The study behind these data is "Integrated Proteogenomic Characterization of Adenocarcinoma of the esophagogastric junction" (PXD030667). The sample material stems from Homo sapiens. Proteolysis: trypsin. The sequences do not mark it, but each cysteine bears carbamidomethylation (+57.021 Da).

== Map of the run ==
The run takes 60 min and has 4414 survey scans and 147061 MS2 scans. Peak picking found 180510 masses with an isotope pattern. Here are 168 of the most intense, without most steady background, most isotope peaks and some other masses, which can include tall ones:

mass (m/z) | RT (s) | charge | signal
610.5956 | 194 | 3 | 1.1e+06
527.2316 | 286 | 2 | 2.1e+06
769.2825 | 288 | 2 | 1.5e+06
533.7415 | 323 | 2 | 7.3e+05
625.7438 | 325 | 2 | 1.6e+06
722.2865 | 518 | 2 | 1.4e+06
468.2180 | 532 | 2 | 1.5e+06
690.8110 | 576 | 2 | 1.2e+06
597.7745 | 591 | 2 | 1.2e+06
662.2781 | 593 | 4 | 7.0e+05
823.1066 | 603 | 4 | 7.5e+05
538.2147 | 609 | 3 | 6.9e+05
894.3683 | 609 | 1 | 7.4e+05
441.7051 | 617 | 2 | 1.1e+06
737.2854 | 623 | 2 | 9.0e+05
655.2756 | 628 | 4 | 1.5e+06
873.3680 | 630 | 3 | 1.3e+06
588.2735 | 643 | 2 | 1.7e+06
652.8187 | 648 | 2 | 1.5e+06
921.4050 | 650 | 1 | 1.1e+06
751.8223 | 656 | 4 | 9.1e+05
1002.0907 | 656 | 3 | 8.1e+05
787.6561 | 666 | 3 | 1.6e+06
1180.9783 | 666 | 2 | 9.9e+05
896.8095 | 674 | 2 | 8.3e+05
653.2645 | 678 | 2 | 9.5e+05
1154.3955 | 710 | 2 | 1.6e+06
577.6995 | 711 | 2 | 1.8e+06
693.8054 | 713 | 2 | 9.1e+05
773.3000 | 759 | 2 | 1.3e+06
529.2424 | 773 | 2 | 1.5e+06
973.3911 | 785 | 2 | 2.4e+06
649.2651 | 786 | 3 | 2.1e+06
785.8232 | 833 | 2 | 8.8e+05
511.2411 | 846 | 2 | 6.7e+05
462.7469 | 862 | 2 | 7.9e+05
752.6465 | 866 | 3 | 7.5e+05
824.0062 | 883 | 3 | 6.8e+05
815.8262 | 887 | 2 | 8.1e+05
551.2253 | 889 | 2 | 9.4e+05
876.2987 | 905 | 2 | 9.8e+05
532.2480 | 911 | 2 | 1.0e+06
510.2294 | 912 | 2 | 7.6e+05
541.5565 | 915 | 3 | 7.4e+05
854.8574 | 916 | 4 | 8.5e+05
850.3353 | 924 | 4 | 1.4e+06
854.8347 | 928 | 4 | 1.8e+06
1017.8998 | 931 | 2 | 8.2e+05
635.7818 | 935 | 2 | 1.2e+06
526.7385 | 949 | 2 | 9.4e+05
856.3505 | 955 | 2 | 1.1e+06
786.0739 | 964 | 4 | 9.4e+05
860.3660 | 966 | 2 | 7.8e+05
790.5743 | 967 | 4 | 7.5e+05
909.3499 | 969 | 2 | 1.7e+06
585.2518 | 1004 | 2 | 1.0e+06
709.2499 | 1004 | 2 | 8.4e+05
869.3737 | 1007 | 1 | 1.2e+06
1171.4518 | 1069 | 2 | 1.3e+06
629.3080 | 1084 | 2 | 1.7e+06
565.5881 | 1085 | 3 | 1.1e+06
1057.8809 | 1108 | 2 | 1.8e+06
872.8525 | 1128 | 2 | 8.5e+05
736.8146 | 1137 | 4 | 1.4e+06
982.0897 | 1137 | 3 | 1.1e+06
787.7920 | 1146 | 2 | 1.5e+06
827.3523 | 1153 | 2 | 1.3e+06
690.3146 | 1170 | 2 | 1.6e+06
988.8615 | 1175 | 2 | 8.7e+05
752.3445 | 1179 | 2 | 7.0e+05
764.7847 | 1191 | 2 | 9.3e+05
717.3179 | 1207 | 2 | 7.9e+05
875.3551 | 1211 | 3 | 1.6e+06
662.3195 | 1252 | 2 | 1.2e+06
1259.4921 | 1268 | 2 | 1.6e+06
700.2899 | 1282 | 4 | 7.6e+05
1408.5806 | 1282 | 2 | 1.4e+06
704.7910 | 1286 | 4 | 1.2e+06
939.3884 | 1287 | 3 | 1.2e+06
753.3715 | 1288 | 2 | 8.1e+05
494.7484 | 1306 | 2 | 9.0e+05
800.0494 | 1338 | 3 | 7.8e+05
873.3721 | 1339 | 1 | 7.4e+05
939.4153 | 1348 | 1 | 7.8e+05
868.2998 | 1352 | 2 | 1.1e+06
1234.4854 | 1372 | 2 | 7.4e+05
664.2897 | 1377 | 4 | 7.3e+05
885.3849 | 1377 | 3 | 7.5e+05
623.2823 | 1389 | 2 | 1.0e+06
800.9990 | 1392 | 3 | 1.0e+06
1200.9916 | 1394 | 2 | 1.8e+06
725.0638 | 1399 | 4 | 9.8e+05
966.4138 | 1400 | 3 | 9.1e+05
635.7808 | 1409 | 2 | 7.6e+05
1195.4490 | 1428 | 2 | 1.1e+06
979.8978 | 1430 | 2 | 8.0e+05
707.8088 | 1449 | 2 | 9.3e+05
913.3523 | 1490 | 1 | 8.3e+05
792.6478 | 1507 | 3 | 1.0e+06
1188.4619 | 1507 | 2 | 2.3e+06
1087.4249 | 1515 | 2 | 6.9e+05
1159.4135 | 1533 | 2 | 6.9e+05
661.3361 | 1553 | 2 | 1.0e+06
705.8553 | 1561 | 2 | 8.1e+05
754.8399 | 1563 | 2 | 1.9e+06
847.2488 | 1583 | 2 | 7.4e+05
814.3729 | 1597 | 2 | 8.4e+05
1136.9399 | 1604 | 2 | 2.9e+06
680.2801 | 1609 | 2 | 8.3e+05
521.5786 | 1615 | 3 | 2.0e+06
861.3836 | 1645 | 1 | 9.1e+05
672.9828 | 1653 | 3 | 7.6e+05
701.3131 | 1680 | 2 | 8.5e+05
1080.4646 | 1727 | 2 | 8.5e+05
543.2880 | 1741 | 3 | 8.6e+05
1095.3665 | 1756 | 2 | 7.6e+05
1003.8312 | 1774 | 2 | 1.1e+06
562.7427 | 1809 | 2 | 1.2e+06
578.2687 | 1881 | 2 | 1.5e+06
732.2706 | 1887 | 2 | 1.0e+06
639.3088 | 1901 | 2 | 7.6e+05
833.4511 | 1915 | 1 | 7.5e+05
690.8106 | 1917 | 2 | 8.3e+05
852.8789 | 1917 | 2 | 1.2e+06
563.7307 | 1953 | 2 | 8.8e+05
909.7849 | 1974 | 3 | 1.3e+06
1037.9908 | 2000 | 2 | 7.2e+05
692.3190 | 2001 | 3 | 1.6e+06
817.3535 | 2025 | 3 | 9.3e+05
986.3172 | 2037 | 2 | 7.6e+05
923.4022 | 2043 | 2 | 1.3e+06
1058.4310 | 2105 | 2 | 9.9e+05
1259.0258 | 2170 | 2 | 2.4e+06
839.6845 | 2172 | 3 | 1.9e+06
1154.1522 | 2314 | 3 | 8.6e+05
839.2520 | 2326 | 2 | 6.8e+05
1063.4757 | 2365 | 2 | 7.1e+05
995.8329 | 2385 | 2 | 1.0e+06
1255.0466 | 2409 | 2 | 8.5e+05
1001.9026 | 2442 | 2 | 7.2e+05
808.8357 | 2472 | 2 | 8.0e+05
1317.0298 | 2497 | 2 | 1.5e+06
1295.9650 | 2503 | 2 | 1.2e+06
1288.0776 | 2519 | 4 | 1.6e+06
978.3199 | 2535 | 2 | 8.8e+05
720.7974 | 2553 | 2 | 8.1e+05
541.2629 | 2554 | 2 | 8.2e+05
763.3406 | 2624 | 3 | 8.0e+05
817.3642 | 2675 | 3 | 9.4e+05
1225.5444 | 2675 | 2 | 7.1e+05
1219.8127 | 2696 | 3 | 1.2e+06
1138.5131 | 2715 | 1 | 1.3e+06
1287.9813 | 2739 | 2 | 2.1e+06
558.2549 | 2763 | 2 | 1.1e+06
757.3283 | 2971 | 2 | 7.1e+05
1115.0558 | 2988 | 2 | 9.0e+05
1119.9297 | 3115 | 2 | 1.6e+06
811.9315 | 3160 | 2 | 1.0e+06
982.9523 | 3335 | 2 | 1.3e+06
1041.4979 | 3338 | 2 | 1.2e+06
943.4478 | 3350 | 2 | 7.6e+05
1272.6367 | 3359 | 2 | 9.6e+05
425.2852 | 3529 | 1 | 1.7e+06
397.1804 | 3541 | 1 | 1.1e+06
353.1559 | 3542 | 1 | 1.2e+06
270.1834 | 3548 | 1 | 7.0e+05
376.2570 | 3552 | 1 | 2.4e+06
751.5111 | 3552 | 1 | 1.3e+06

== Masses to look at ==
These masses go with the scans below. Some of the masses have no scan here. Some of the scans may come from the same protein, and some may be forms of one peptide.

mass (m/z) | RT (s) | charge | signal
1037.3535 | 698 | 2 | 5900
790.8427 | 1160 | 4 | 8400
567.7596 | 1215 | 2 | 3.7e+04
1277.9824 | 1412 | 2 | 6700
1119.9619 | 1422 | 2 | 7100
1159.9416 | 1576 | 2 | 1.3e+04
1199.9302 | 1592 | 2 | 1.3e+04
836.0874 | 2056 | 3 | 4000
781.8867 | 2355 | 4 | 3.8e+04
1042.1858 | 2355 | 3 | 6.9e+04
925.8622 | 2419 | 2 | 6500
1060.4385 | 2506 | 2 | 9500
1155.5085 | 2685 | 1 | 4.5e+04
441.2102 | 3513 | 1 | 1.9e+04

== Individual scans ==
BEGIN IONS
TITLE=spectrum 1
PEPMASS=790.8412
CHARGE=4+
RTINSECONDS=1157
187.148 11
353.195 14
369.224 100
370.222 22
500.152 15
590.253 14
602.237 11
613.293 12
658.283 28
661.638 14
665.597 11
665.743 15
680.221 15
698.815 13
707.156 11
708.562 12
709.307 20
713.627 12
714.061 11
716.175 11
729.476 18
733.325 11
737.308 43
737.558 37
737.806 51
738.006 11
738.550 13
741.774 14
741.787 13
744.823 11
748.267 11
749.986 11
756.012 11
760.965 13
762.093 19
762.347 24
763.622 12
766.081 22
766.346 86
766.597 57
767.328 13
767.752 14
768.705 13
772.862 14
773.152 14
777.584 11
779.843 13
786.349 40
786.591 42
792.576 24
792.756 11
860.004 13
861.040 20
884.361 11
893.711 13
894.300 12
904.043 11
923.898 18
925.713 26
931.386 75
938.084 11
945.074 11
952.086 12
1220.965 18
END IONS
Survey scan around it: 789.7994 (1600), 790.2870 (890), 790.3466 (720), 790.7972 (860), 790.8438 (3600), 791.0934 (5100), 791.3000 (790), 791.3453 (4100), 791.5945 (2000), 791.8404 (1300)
Sequences that fit:
1. TLHTEDTDHQHTAS[+79.9663]HGEEEALKEDPPR	0.30
2. T[+79.9663]LHTEDTDHQHTASHGEEEALKEDPPR	0.15
3. TLHTEDTDHQHT[+79.9663]ASHGEEEALKEDPPR	0.05
4. TLHT[+79.9663]EDTDHQHTASHGEEEALKEDPPR	0.05
5. none of these	0.45
From: GATOR2 complex protein WDR59 (WDR59, Q6PJI9), if the peptide is right
Interpreted peaks, assuming the first:
y3	369.224
y5	613.293
y19^3+	749.986
y25^4+	737.308
b11^2+	658.283
b24^3+	931.386
precursor-H3PO4^4+	766.346
precursor-H2O^4+	786.349
precursor-NH3^4+	786.591
y25^4+ iso1	737.558
y25^4+ iso2	737.806
precursor-H3PO4^4+ iso1	766.597

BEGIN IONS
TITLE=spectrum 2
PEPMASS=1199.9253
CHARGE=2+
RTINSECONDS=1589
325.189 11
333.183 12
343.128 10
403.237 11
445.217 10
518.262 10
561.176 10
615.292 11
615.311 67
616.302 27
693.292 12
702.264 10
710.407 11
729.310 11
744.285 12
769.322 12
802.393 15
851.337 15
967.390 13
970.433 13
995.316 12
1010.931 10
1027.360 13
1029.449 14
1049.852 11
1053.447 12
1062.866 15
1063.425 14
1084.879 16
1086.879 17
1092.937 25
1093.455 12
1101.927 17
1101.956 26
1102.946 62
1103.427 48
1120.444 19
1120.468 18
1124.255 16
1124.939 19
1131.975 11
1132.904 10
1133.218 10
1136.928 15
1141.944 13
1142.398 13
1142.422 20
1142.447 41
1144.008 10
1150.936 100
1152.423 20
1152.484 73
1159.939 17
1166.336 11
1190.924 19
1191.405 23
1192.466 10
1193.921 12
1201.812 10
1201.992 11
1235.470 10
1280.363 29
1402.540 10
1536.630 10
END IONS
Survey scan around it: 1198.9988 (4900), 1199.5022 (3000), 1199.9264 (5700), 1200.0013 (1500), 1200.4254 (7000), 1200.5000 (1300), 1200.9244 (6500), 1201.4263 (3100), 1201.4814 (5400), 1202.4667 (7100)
Sequences that fit:
1. TEARSS[+79.9663]DEENGPPS[+79.9663]S[+79.9663]PDLDR	0.15
2. TEARS[+79.9663]SDEENGPPS[+79.9663]S[+79.9663]PDLDR	0.10
3. TEARS[+79.9663]S[+79.9663]DEENGPPSS[+79.9663]PDLDR	0.10
4. T[+79.9663]EARSSDEENGPPS[+79.9663]S[+79.9663]PDLDR	0.05
5. none of these	0.60
From: Proline-rich AKT1 substrate 1 (AKT1S1, Q96B36), if the peptide is right
Interpreted peaks, assuming the first:
y3	403.237
y4	518.262
y5	615.311
y18^2+	1084.879
y7-H3PO4	851.337
b7-H3PO4	729.310
precursor-H3PO4^2+	1150.936
precursor-H2O^2+	1190.924
precursor-NH3^2+	1191.405

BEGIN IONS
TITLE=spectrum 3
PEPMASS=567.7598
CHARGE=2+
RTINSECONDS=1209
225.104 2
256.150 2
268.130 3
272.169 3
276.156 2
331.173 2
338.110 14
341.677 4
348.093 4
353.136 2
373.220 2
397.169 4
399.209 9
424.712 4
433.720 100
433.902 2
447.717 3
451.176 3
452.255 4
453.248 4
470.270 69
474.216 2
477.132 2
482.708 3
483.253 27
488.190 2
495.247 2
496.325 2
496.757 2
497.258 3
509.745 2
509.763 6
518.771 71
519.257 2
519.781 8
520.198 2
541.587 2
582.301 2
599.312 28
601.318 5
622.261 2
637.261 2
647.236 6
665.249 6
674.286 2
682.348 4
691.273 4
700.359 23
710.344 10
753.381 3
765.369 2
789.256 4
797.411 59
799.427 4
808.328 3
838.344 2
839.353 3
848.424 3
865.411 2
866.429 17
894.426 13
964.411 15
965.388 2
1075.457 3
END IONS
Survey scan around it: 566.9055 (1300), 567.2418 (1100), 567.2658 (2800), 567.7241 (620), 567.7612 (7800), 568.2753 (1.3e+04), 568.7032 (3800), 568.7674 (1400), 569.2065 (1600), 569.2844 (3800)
Sequences that fit:
1. AVS[+79.9663]PTEPTPR	0.99
From: GATOR2 complex protein WDR59 (WDR59, Q6PJI9)
Interpreted peaks:
y2	272.169
y3	373.220
y4	470.270
y5	599.312
y6	700.359
y7	797.411
y7^2+	399.209
y8	964.411
y8^2+	482.708
b3	338.110
b6	665.249
y4-H2O	452.255
y4-NH3	453.248
y6-H2O	682.348
y6-H2O^2+	341.677
y8-H3PO4	866.429
y8-H3PO4^2+	433.720
y9-H3PO4^2+	483.253
b6-H2O	647.236
b8-H3PO4	765.369
precursor-H3PO4^2+	518.771

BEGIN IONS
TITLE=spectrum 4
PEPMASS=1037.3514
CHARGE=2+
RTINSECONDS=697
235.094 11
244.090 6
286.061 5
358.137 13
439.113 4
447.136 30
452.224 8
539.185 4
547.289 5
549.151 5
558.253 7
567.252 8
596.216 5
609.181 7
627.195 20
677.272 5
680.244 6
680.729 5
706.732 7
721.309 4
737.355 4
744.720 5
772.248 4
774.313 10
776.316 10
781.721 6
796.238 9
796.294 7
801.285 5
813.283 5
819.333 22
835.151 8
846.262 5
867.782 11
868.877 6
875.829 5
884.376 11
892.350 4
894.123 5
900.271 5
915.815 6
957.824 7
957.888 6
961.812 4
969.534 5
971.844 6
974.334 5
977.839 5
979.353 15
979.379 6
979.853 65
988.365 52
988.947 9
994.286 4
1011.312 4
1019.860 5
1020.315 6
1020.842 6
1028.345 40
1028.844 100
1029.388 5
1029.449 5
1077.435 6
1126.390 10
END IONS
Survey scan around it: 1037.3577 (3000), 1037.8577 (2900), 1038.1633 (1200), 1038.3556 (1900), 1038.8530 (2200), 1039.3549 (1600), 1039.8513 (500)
Sequences that fit:
1. QDNQNDDS[+79.9663]EEHDDGGYR	0.90
From: tRNA:m(4)X modification enzyme TRM13 homolog (TRMT13, Q9NUP7)
Interpreted peaks:
y4	452.224
y5	567.252
y7	819.333
y9	1077.435
y15^2+	915.815
b2	244.090
b3	358.137
precursor-H3PO4^2+	988.365
precursor-H2O^2+	1028.345
precursor-NH3^2+	1028.844

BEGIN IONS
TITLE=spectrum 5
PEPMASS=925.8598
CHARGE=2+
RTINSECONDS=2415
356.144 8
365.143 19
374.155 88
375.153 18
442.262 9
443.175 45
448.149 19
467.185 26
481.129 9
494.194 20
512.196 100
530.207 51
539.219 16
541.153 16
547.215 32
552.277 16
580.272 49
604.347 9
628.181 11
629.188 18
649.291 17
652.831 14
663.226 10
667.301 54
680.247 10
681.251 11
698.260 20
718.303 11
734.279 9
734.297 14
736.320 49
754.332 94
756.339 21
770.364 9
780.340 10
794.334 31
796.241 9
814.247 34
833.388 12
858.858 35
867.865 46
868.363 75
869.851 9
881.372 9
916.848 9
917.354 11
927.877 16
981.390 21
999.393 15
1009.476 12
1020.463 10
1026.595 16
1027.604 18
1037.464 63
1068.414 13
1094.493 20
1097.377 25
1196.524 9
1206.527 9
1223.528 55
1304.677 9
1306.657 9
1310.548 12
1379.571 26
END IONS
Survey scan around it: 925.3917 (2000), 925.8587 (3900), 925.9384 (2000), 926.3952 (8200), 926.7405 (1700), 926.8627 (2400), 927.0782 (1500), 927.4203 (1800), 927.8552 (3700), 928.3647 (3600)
Sequences that fit:
1. EAEHLSSPWGESS[+79.9663]PEE	0.98
From: GATOR2 complex protein WDR59 (WDR59, Q6PJI9)
Interpreted peaks:
y3	374.155
y4	541.153
y5	628.181
y7	814.247
y9	1097.377
b4	467.185
b5	580.272
b6	667.301
b7	754.332
b9	1037.464
b10	1094.493
b11	1223.528
b12	1310.548
y3-H2O	356.144
y4-H3PO4	443.175
y5-H3PO4	530.207
y7-H2O	796.241
y9-H3PO4	999.393
b6-H2O	649.291
b7-H2O	736.320
b8-H2O	833.388
b13-H3PO4	1379.571
a5	552.277
a9	1009.476
precursor-H2O^2+	916.848
precursor-NH3^2+	917.354
ESS[+79.9663]P internal	481.129

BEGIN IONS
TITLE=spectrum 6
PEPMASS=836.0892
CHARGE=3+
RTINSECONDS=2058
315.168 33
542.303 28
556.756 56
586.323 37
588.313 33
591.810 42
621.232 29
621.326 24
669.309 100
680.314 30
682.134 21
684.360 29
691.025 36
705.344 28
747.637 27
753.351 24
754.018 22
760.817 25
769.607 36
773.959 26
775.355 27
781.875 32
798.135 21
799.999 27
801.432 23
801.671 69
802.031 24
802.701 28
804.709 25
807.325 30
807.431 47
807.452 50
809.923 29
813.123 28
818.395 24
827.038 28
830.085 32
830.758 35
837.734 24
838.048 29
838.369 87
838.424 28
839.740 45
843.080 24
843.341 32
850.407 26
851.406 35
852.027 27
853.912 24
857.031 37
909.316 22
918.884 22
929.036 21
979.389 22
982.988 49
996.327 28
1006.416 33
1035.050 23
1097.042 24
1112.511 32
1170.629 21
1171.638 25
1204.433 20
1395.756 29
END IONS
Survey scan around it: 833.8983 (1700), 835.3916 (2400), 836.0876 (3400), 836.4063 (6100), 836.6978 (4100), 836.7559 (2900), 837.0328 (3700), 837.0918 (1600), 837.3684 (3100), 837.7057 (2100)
Sequences that fit:
1. AATAARPPAPPPAPQPPSPTPS[+79.9663]PPR	0.15
2. AATAARPPAPPPAPQPPSPT[+79.9663]PSPPR	0.05
3. AATAARPPAPPPAPQPPS[+79.9663]PTPSPPR	0.05
4. none of these	0.75
From: Proline-rich AKT1 substrate 1 (AKT1S1, Q96B36), if the peptide is right
Interpreted peaks, assuming the first:
y10	1112.511
y10^2+	556.756
y12^2+	669.309
y14^2+	753.351
y16^2+	850.407
y19^2+	982.988
b4	315.168
b6	542.303
b9	807.452
y16-H3PO4^2+	801.432
precursor-H2O^3+	830.085
PPPAPQ internal	588.313

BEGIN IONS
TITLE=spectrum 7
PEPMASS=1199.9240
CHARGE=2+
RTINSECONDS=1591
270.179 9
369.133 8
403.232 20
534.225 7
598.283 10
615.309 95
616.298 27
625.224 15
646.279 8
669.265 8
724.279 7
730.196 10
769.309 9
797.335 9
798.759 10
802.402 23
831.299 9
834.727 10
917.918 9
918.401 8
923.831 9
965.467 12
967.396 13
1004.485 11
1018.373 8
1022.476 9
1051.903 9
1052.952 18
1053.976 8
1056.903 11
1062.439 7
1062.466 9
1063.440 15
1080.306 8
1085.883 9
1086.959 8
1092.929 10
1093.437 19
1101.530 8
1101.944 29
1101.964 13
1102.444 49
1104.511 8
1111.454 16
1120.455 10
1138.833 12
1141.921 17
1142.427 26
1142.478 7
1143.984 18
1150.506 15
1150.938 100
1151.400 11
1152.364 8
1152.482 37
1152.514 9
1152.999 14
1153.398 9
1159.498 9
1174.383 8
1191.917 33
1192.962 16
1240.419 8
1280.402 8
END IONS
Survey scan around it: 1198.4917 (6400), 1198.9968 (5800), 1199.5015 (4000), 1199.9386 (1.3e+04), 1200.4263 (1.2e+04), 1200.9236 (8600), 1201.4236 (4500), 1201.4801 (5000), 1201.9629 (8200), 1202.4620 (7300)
Sequences that fit:
1. TEARS[+79.9663]S[+79.9663]DEENGPPSS[+79.9663]PDLDR	0.25
2. T[+79.9663]EARSS[+79.9663]DEENGPPSS[+79.9663]PDLDR	0.20
3. T[+79.9663]EARS[+79.9663]SDEENGPPSS[+79.9663]PDLDR	0.15
4. none of these	0.40
From: Proline-rich AKT1 substrate 1 (AKT1S1, Q96B36), if the peptide is right
Interpreted peaks, assuming the first:
y3	403.232
y5	615.309
y9	1063.440
y10	1120.455
b5	625.224
y5-NH3	598.283
y9-H3PO4	965.467
y10-H3PO4	1022.476
y10-H2O	1102.444
precursor-H3PO4^2+	1150.938

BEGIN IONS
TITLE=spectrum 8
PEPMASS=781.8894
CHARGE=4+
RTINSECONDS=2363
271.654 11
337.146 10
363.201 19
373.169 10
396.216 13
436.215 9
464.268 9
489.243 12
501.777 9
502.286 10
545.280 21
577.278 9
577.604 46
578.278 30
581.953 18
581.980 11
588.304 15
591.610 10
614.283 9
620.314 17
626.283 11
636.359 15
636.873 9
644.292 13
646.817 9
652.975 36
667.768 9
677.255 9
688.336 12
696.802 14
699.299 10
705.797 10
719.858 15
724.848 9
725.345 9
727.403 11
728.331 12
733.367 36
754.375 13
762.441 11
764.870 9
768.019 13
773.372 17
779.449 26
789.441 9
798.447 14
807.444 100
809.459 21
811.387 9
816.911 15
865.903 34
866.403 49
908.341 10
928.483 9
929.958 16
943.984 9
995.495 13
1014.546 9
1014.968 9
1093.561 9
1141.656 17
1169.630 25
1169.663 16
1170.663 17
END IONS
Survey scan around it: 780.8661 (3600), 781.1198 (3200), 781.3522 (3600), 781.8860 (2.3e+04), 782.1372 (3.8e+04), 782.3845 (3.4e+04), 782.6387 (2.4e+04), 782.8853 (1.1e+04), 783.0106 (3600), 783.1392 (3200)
Sequences that fit:
1. AATAARPPAPPPAPQPPS[+79.9663]PTPS[+79.9663]PPRPTLAR	0.30
2. AATAARPPAPPPAPQPPS[+79.9663]PT[+79.9663]PSPPRPTLAR	0.10
3. AATAARPPAPPPAPQPPSPTPS[+79.9663]PPRPT[+79.9663]LAR	0.05
4. none of these	0.55
From: Proline-rich AKT1 substrate 1 (AKT1S1, Q96B36), if the peptide is right
Interpreted peaks, assuming the first:
y15^2+	865.903
y15^3+	577.604
y21^3+	773.372
b6^2+	271.654
b9	807.444
b13	1169.630
y12-H3PO4^2+	636.359
y13-H3PO4^2+	719.858
y15-H3PO4^2+	816.911
b9-H2O	789.441
b20-H3PO4^2+	928.483
a9	779.449
PPAP internal	363.201
y15^2+ iso1	866.403

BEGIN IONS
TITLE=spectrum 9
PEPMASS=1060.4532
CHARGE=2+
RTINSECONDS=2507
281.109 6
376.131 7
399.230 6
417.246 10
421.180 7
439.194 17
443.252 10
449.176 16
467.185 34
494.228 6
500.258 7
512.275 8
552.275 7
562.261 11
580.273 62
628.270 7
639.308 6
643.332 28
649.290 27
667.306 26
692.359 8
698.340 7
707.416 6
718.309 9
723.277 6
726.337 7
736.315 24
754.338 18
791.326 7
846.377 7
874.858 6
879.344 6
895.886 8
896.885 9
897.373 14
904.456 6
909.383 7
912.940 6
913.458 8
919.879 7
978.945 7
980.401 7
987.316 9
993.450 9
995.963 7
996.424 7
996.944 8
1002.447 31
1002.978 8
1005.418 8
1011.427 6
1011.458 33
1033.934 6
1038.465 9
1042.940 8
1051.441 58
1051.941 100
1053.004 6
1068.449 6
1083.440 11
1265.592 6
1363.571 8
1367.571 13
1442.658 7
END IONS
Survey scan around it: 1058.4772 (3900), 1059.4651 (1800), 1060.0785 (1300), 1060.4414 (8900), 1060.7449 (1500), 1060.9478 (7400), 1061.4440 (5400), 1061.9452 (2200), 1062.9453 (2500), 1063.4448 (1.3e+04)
Compared with scan 5, the neutral mass is about 269.19 Da heavier. Shared peaks include scan 5's b4, b5, b6 and b7. Moved by the same mass: scan 5's y5 to 897.373 (y7 here), y7 to 1083.440 (y9 here).
Sequences that fit:
1. EAEHLSSPWGESS[+79.9663]PEELR	0.80
2. EAEHLSSPWGES[+79.9663]SPEELR	0.20
From: GATOR2 complex protein WDR59 (WDR59, Q6PJI9)
Interpreted peaks, assuming the first:
y3	417.246
y7	897.373
y9	1083.440
y15^2+	895.886
b4	467.185
b5	580.273
b6	667.306
b7	754.338
y13-H3PO4	1442.658
b4-H2O	449.176
b5-H2O	562.261
b6-H2O	649.290
a4	439.194
a5	552.275
a6	639.308
precursor-H3PO4^2+	1011.458
precursor-H2O^2+	1051.441
precursor-NH3^2+	1051.941

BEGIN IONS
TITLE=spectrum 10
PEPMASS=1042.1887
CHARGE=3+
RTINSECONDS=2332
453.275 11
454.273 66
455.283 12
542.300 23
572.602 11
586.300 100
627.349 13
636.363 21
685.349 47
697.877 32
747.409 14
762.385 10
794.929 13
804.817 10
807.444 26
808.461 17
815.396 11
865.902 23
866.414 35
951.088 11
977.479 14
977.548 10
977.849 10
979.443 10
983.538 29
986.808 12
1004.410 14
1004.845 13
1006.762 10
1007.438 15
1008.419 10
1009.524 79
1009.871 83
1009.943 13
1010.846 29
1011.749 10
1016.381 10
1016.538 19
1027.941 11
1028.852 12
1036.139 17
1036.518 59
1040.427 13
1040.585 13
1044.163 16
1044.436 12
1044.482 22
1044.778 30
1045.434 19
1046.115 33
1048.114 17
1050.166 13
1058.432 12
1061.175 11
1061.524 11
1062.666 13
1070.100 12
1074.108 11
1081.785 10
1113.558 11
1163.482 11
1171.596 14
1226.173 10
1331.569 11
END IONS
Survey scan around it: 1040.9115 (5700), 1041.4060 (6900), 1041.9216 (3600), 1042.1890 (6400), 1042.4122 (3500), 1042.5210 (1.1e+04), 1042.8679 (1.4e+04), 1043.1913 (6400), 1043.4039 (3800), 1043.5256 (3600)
Sequences that fit:
1. AATAARPPAPPPAPQPPS[+79.9663]PTPS[+79.9663]PPRPTLAR	0.55
2. none of these	0.45
From: Proline-rich AKT1 substrate 1 (AKT1S1, Q96B36), if the peptide is right
Interpreted peaks:
y8^2+	454.273
y10	1171.596
y10^2+	586.300
y12^2+	685.349
y15^2+	865.902
b6	542.300
b9	807.444
b15^2+	697.877
b17^2+	794.929
b20^2+	977.479
y12-H3PO4^2+	636.363
b11-H2O	983.538
precursor-H3PO4^3+	1009.524

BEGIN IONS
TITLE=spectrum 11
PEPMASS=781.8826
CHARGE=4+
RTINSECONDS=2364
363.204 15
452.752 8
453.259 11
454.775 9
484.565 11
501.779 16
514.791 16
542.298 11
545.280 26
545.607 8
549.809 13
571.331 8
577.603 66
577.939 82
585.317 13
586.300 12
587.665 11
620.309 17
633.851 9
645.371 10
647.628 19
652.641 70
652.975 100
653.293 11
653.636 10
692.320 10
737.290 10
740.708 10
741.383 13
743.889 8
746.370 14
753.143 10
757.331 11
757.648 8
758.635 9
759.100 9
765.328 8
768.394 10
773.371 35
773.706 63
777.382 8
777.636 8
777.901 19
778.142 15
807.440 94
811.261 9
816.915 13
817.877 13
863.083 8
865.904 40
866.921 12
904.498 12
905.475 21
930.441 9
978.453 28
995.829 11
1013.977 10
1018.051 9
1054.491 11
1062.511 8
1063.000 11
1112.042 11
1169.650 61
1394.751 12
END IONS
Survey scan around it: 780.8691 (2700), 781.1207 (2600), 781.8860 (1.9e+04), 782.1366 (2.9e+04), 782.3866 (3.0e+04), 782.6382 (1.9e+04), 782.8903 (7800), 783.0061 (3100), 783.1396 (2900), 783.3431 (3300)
Sequences that fit:
1. AATAARPPAPPPAPQPPS[+79.9663]PTPS[+79.9663]PPRPTLAR	0.55
2. AATAARPPAPPPAPQPPSPT[+79.9663]PS[+79.9663]PPRPTLAR	0.20
3. AATAARPPAPPPAPQPPS[+79.9663]PTPSPPRPT[+79.9663]LAR	0.10
4. none of these	0.15
From: Proline-rich AKT1 substrate 1 (AKT1S1, Q96B36)
Interpreted peaks, assuming the first:
y10^2+	586.300
y15^2+	865.904
y15^3+	577.603
y17^2+	978.453
y17^3+	652.641
y18^2+	1013.977
y19^2+	1062.511
y21^3+	773.371
y28^4+	746.370
b6	542.298
b9	807.440
b10	904.498
b10^2+	452.752
b12^2+	549.809
b13	1169.650
b13^2+	585.317
b14^2+	633.851
b15	1394.751
y14-H3PO4^2+	768.394
y15-H3PO4^2+	816.915
precursor-H2O^4+	777.382
precursor-NH3^4+	777.636
PPAP internal	363.204
y15^3+ iso1	577.939
y17^3+ iso1	652.975
y21^3+ iso1	773.706

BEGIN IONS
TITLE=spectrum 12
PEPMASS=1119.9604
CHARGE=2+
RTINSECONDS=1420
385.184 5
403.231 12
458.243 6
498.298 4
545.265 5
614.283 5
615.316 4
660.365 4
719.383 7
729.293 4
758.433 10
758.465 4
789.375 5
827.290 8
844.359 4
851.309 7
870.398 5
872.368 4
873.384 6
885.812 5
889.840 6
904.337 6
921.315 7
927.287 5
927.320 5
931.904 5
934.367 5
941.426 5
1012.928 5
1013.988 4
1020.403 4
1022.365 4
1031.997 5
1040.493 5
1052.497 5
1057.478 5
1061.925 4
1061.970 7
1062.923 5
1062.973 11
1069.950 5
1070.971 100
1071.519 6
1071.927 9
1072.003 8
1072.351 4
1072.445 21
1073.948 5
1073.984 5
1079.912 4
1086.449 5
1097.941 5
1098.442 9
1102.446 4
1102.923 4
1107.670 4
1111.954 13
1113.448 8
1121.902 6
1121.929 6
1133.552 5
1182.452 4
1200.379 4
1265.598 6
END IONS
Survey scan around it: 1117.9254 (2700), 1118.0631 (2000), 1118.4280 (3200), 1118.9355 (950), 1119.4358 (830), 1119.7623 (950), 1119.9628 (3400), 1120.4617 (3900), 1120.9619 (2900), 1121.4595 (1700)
Sequences that fit:
1. TEARSS[+79.9663]DEENGPPSSPDLDR	0.60
2. TEARS[+79.9663]SDEENGPPSSPDLDR	0.25
3. none of these	0.15
From: Proline-rich AKT1 substrate 1 (AKT1S1, Q96B36)
Interpreted peaks, assuming the first:
y3	403.231
y5	615.316
y7	789.375
y10	1040.493
b4	458.243
b5	545.265
b7	827.290
y12-H2O	1265.598
b6-H3PO4	614.283
precursor-H3PO4^2+	1070.971

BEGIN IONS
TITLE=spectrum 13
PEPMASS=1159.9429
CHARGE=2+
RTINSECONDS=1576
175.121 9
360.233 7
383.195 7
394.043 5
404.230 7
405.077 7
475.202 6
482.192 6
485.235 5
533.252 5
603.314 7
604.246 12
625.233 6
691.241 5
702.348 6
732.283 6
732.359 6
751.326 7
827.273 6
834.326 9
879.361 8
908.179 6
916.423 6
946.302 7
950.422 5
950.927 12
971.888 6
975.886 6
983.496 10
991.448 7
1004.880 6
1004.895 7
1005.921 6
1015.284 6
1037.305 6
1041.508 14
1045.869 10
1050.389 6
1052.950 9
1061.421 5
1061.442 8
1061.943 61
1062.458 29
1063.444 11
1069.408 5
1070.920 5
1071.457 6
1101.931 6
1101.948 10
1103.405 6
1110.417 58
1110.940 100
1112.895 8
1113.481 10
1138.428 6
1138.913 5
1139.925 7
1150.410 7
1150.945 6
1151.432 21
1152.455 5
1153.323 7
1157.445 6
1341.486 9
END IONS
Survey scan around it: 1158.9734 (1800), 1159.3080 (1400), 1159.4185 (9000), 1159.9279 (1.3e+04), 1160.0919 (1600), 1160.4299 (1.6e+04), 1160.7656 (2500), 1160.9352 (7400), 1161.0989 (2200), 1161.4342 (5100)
Sequences that fit:
1. T[+79.9663]EARSSDEENGPPS[+79.9663]SPDLDR	0.15
2. TEARS[+79.9663]SDEENGPPS[+79.9663]SPDLDR	0.10
3. T[+79.9663]EARSSDEENGPPSS[+79.9663]PDLDR	0.05
4. TEARSS[+79.9663]DEENGPPS[+79.9663]SPDLDR	0.05
5. none of these	0.65
From: Proline-rich AKT1 substrate 1 (AKT1S1, Q96B36), if the peptide is right
Interpreted peaks, assuming the first:
y1	175.121
y6	702.348
y9	1063.444
b5	625.233
precursor-H3PO4^2+	1110.940
precursor-H2O^2+	1150.945
precursor-NH3^2+	1151.432

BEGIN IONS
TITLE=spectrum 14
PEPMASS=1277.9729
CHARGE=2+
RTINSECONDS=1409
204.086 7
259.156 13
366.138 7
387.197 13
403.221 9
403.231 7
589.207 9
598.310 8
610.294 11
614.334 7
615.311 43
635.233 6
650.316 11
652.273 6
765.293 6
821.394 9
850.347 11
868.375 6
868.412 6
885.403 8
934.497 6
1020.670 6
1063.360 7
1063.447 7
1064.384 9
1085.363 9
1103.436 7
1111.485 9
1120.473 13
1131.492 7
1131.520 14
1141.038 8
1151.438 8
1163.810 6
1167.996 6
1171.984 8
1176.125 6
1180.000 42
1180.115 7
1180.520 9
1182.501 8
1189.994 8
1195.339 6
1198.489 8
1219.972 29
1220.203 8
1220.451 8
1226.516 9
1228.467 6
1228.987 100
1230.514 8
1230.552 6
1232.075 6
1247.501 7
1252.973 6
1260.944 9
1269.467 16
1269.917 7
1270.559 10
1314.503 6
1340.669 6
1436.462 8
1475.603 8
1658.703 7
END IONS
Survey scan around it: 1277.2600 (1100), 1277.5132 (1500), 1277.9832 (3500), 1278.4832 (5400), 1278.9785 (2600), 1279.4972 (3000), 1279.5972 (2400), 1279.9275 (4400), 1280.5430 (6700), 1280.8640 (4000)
Sequences that fit:
1. RTEARS[+79.9663]S[+79.9663]DEENGPPSS[+79.9663]PDLDR	0.70
2. RT[+79.9663]EARS[+79.9663]SDEENGPPSS[+79.9663]PDLDR	0.05
3. RT[+79.9663]EARSS[+79.9663]DEENGPPSS[+79.9663]PDLDR	0.05
4. none of these	0.20
From: Proline-rich AKT1 substrate 1 (AKT1S1, Q96B36)
Interpreted peaks, assuming the first:
y3	403.231
y5	615.311
y9	1063.447
y10	1120.473
b3	387.197
b5	614.334
b8	1063.360
y6-NH3	765.293
y8-H3PO4	868.412
y10-NH3	1103.436
b7-H3PO4	850.347
precursor-H3PO4^2+	1228.987
precursor-NH3^2+	1269.467

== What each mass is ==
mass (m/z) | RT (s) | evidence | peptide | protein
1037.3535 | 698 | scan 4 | QDNQNDDS[+79.9663]EEHDDGGYR | TRMT13
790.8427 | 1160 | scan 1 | TLHTEDTDHQHTAS[+79.9663]HGEEEALKEDPPR (only a guess) | WDR59, if the peptide is right
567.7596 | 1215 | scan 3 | AVS[+79.9663]PTEPTPR | WDR59
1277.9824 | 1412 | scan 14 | RTEARS[+79.9663]S[+79.9663]DEENGPPSS[+79.9663]PDLDR (site uncertain) | AKT1S1
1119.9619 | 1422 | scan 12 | TEARSS[+79.9663]DEENGPPSSPDLDR (site uncertain) | AKT1S1
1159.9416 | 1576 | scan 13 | T[+79.9663]EARSSDEENGPPS[+79.9663]SPDLDR (only a guess) | AKT1S1, if the peptide is right
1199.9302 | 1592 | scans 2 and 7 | TEARS[+79.9663]S[+79.9663]DEENGPPSS[+79.9663]PDLDR (only a guess) | AKT1S1, if the peptide is right
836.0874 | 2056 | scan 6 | AATAARPPAPPPAPQPPSPTPS[+79.9663]PPR (only a guess) | AKT1S1, if the peptide is right
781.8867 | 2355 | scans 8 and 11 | AATAARPPAPPPAPQPPS[+79.9663]PTPS[+79.9663]PPRPTLAR (site uncertain) | AKT1S1
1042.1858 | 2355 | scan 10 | AATAARPPAPPPAPQPPS[+79.9663]PTPS[+79.9663]PPRPTLAR (uncertain) | AKT1S1, if the peptide is right
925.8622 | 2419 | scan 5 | EAEHLSSPWGESS[+79.9663]PEE | WDR59
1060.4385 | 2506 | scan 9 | EAEHLSSPWGESS[+79.9663]PEELR (site uncertain) | WDR59
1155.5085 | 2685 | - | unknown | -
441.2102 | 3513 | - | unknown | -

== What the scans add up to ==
- Scans 3, 5 and 9: 3 peptides of GATOR2 complex protein WDR59 (WDR59, Q6PJI9). These scans cover residues 562-571 and 810-827 of its 974 residues. Scan 1 may belong here too.
- Scans 11, 12 and 14: 3 peptides of Proline-rich AKT1 substrate 1 (AKT1S1, Q96B36). These scans cover residues 71-100 and 197-217 of its 256 residues. Scans 2, 6, 7, 8, 10 and 13 may belong here too.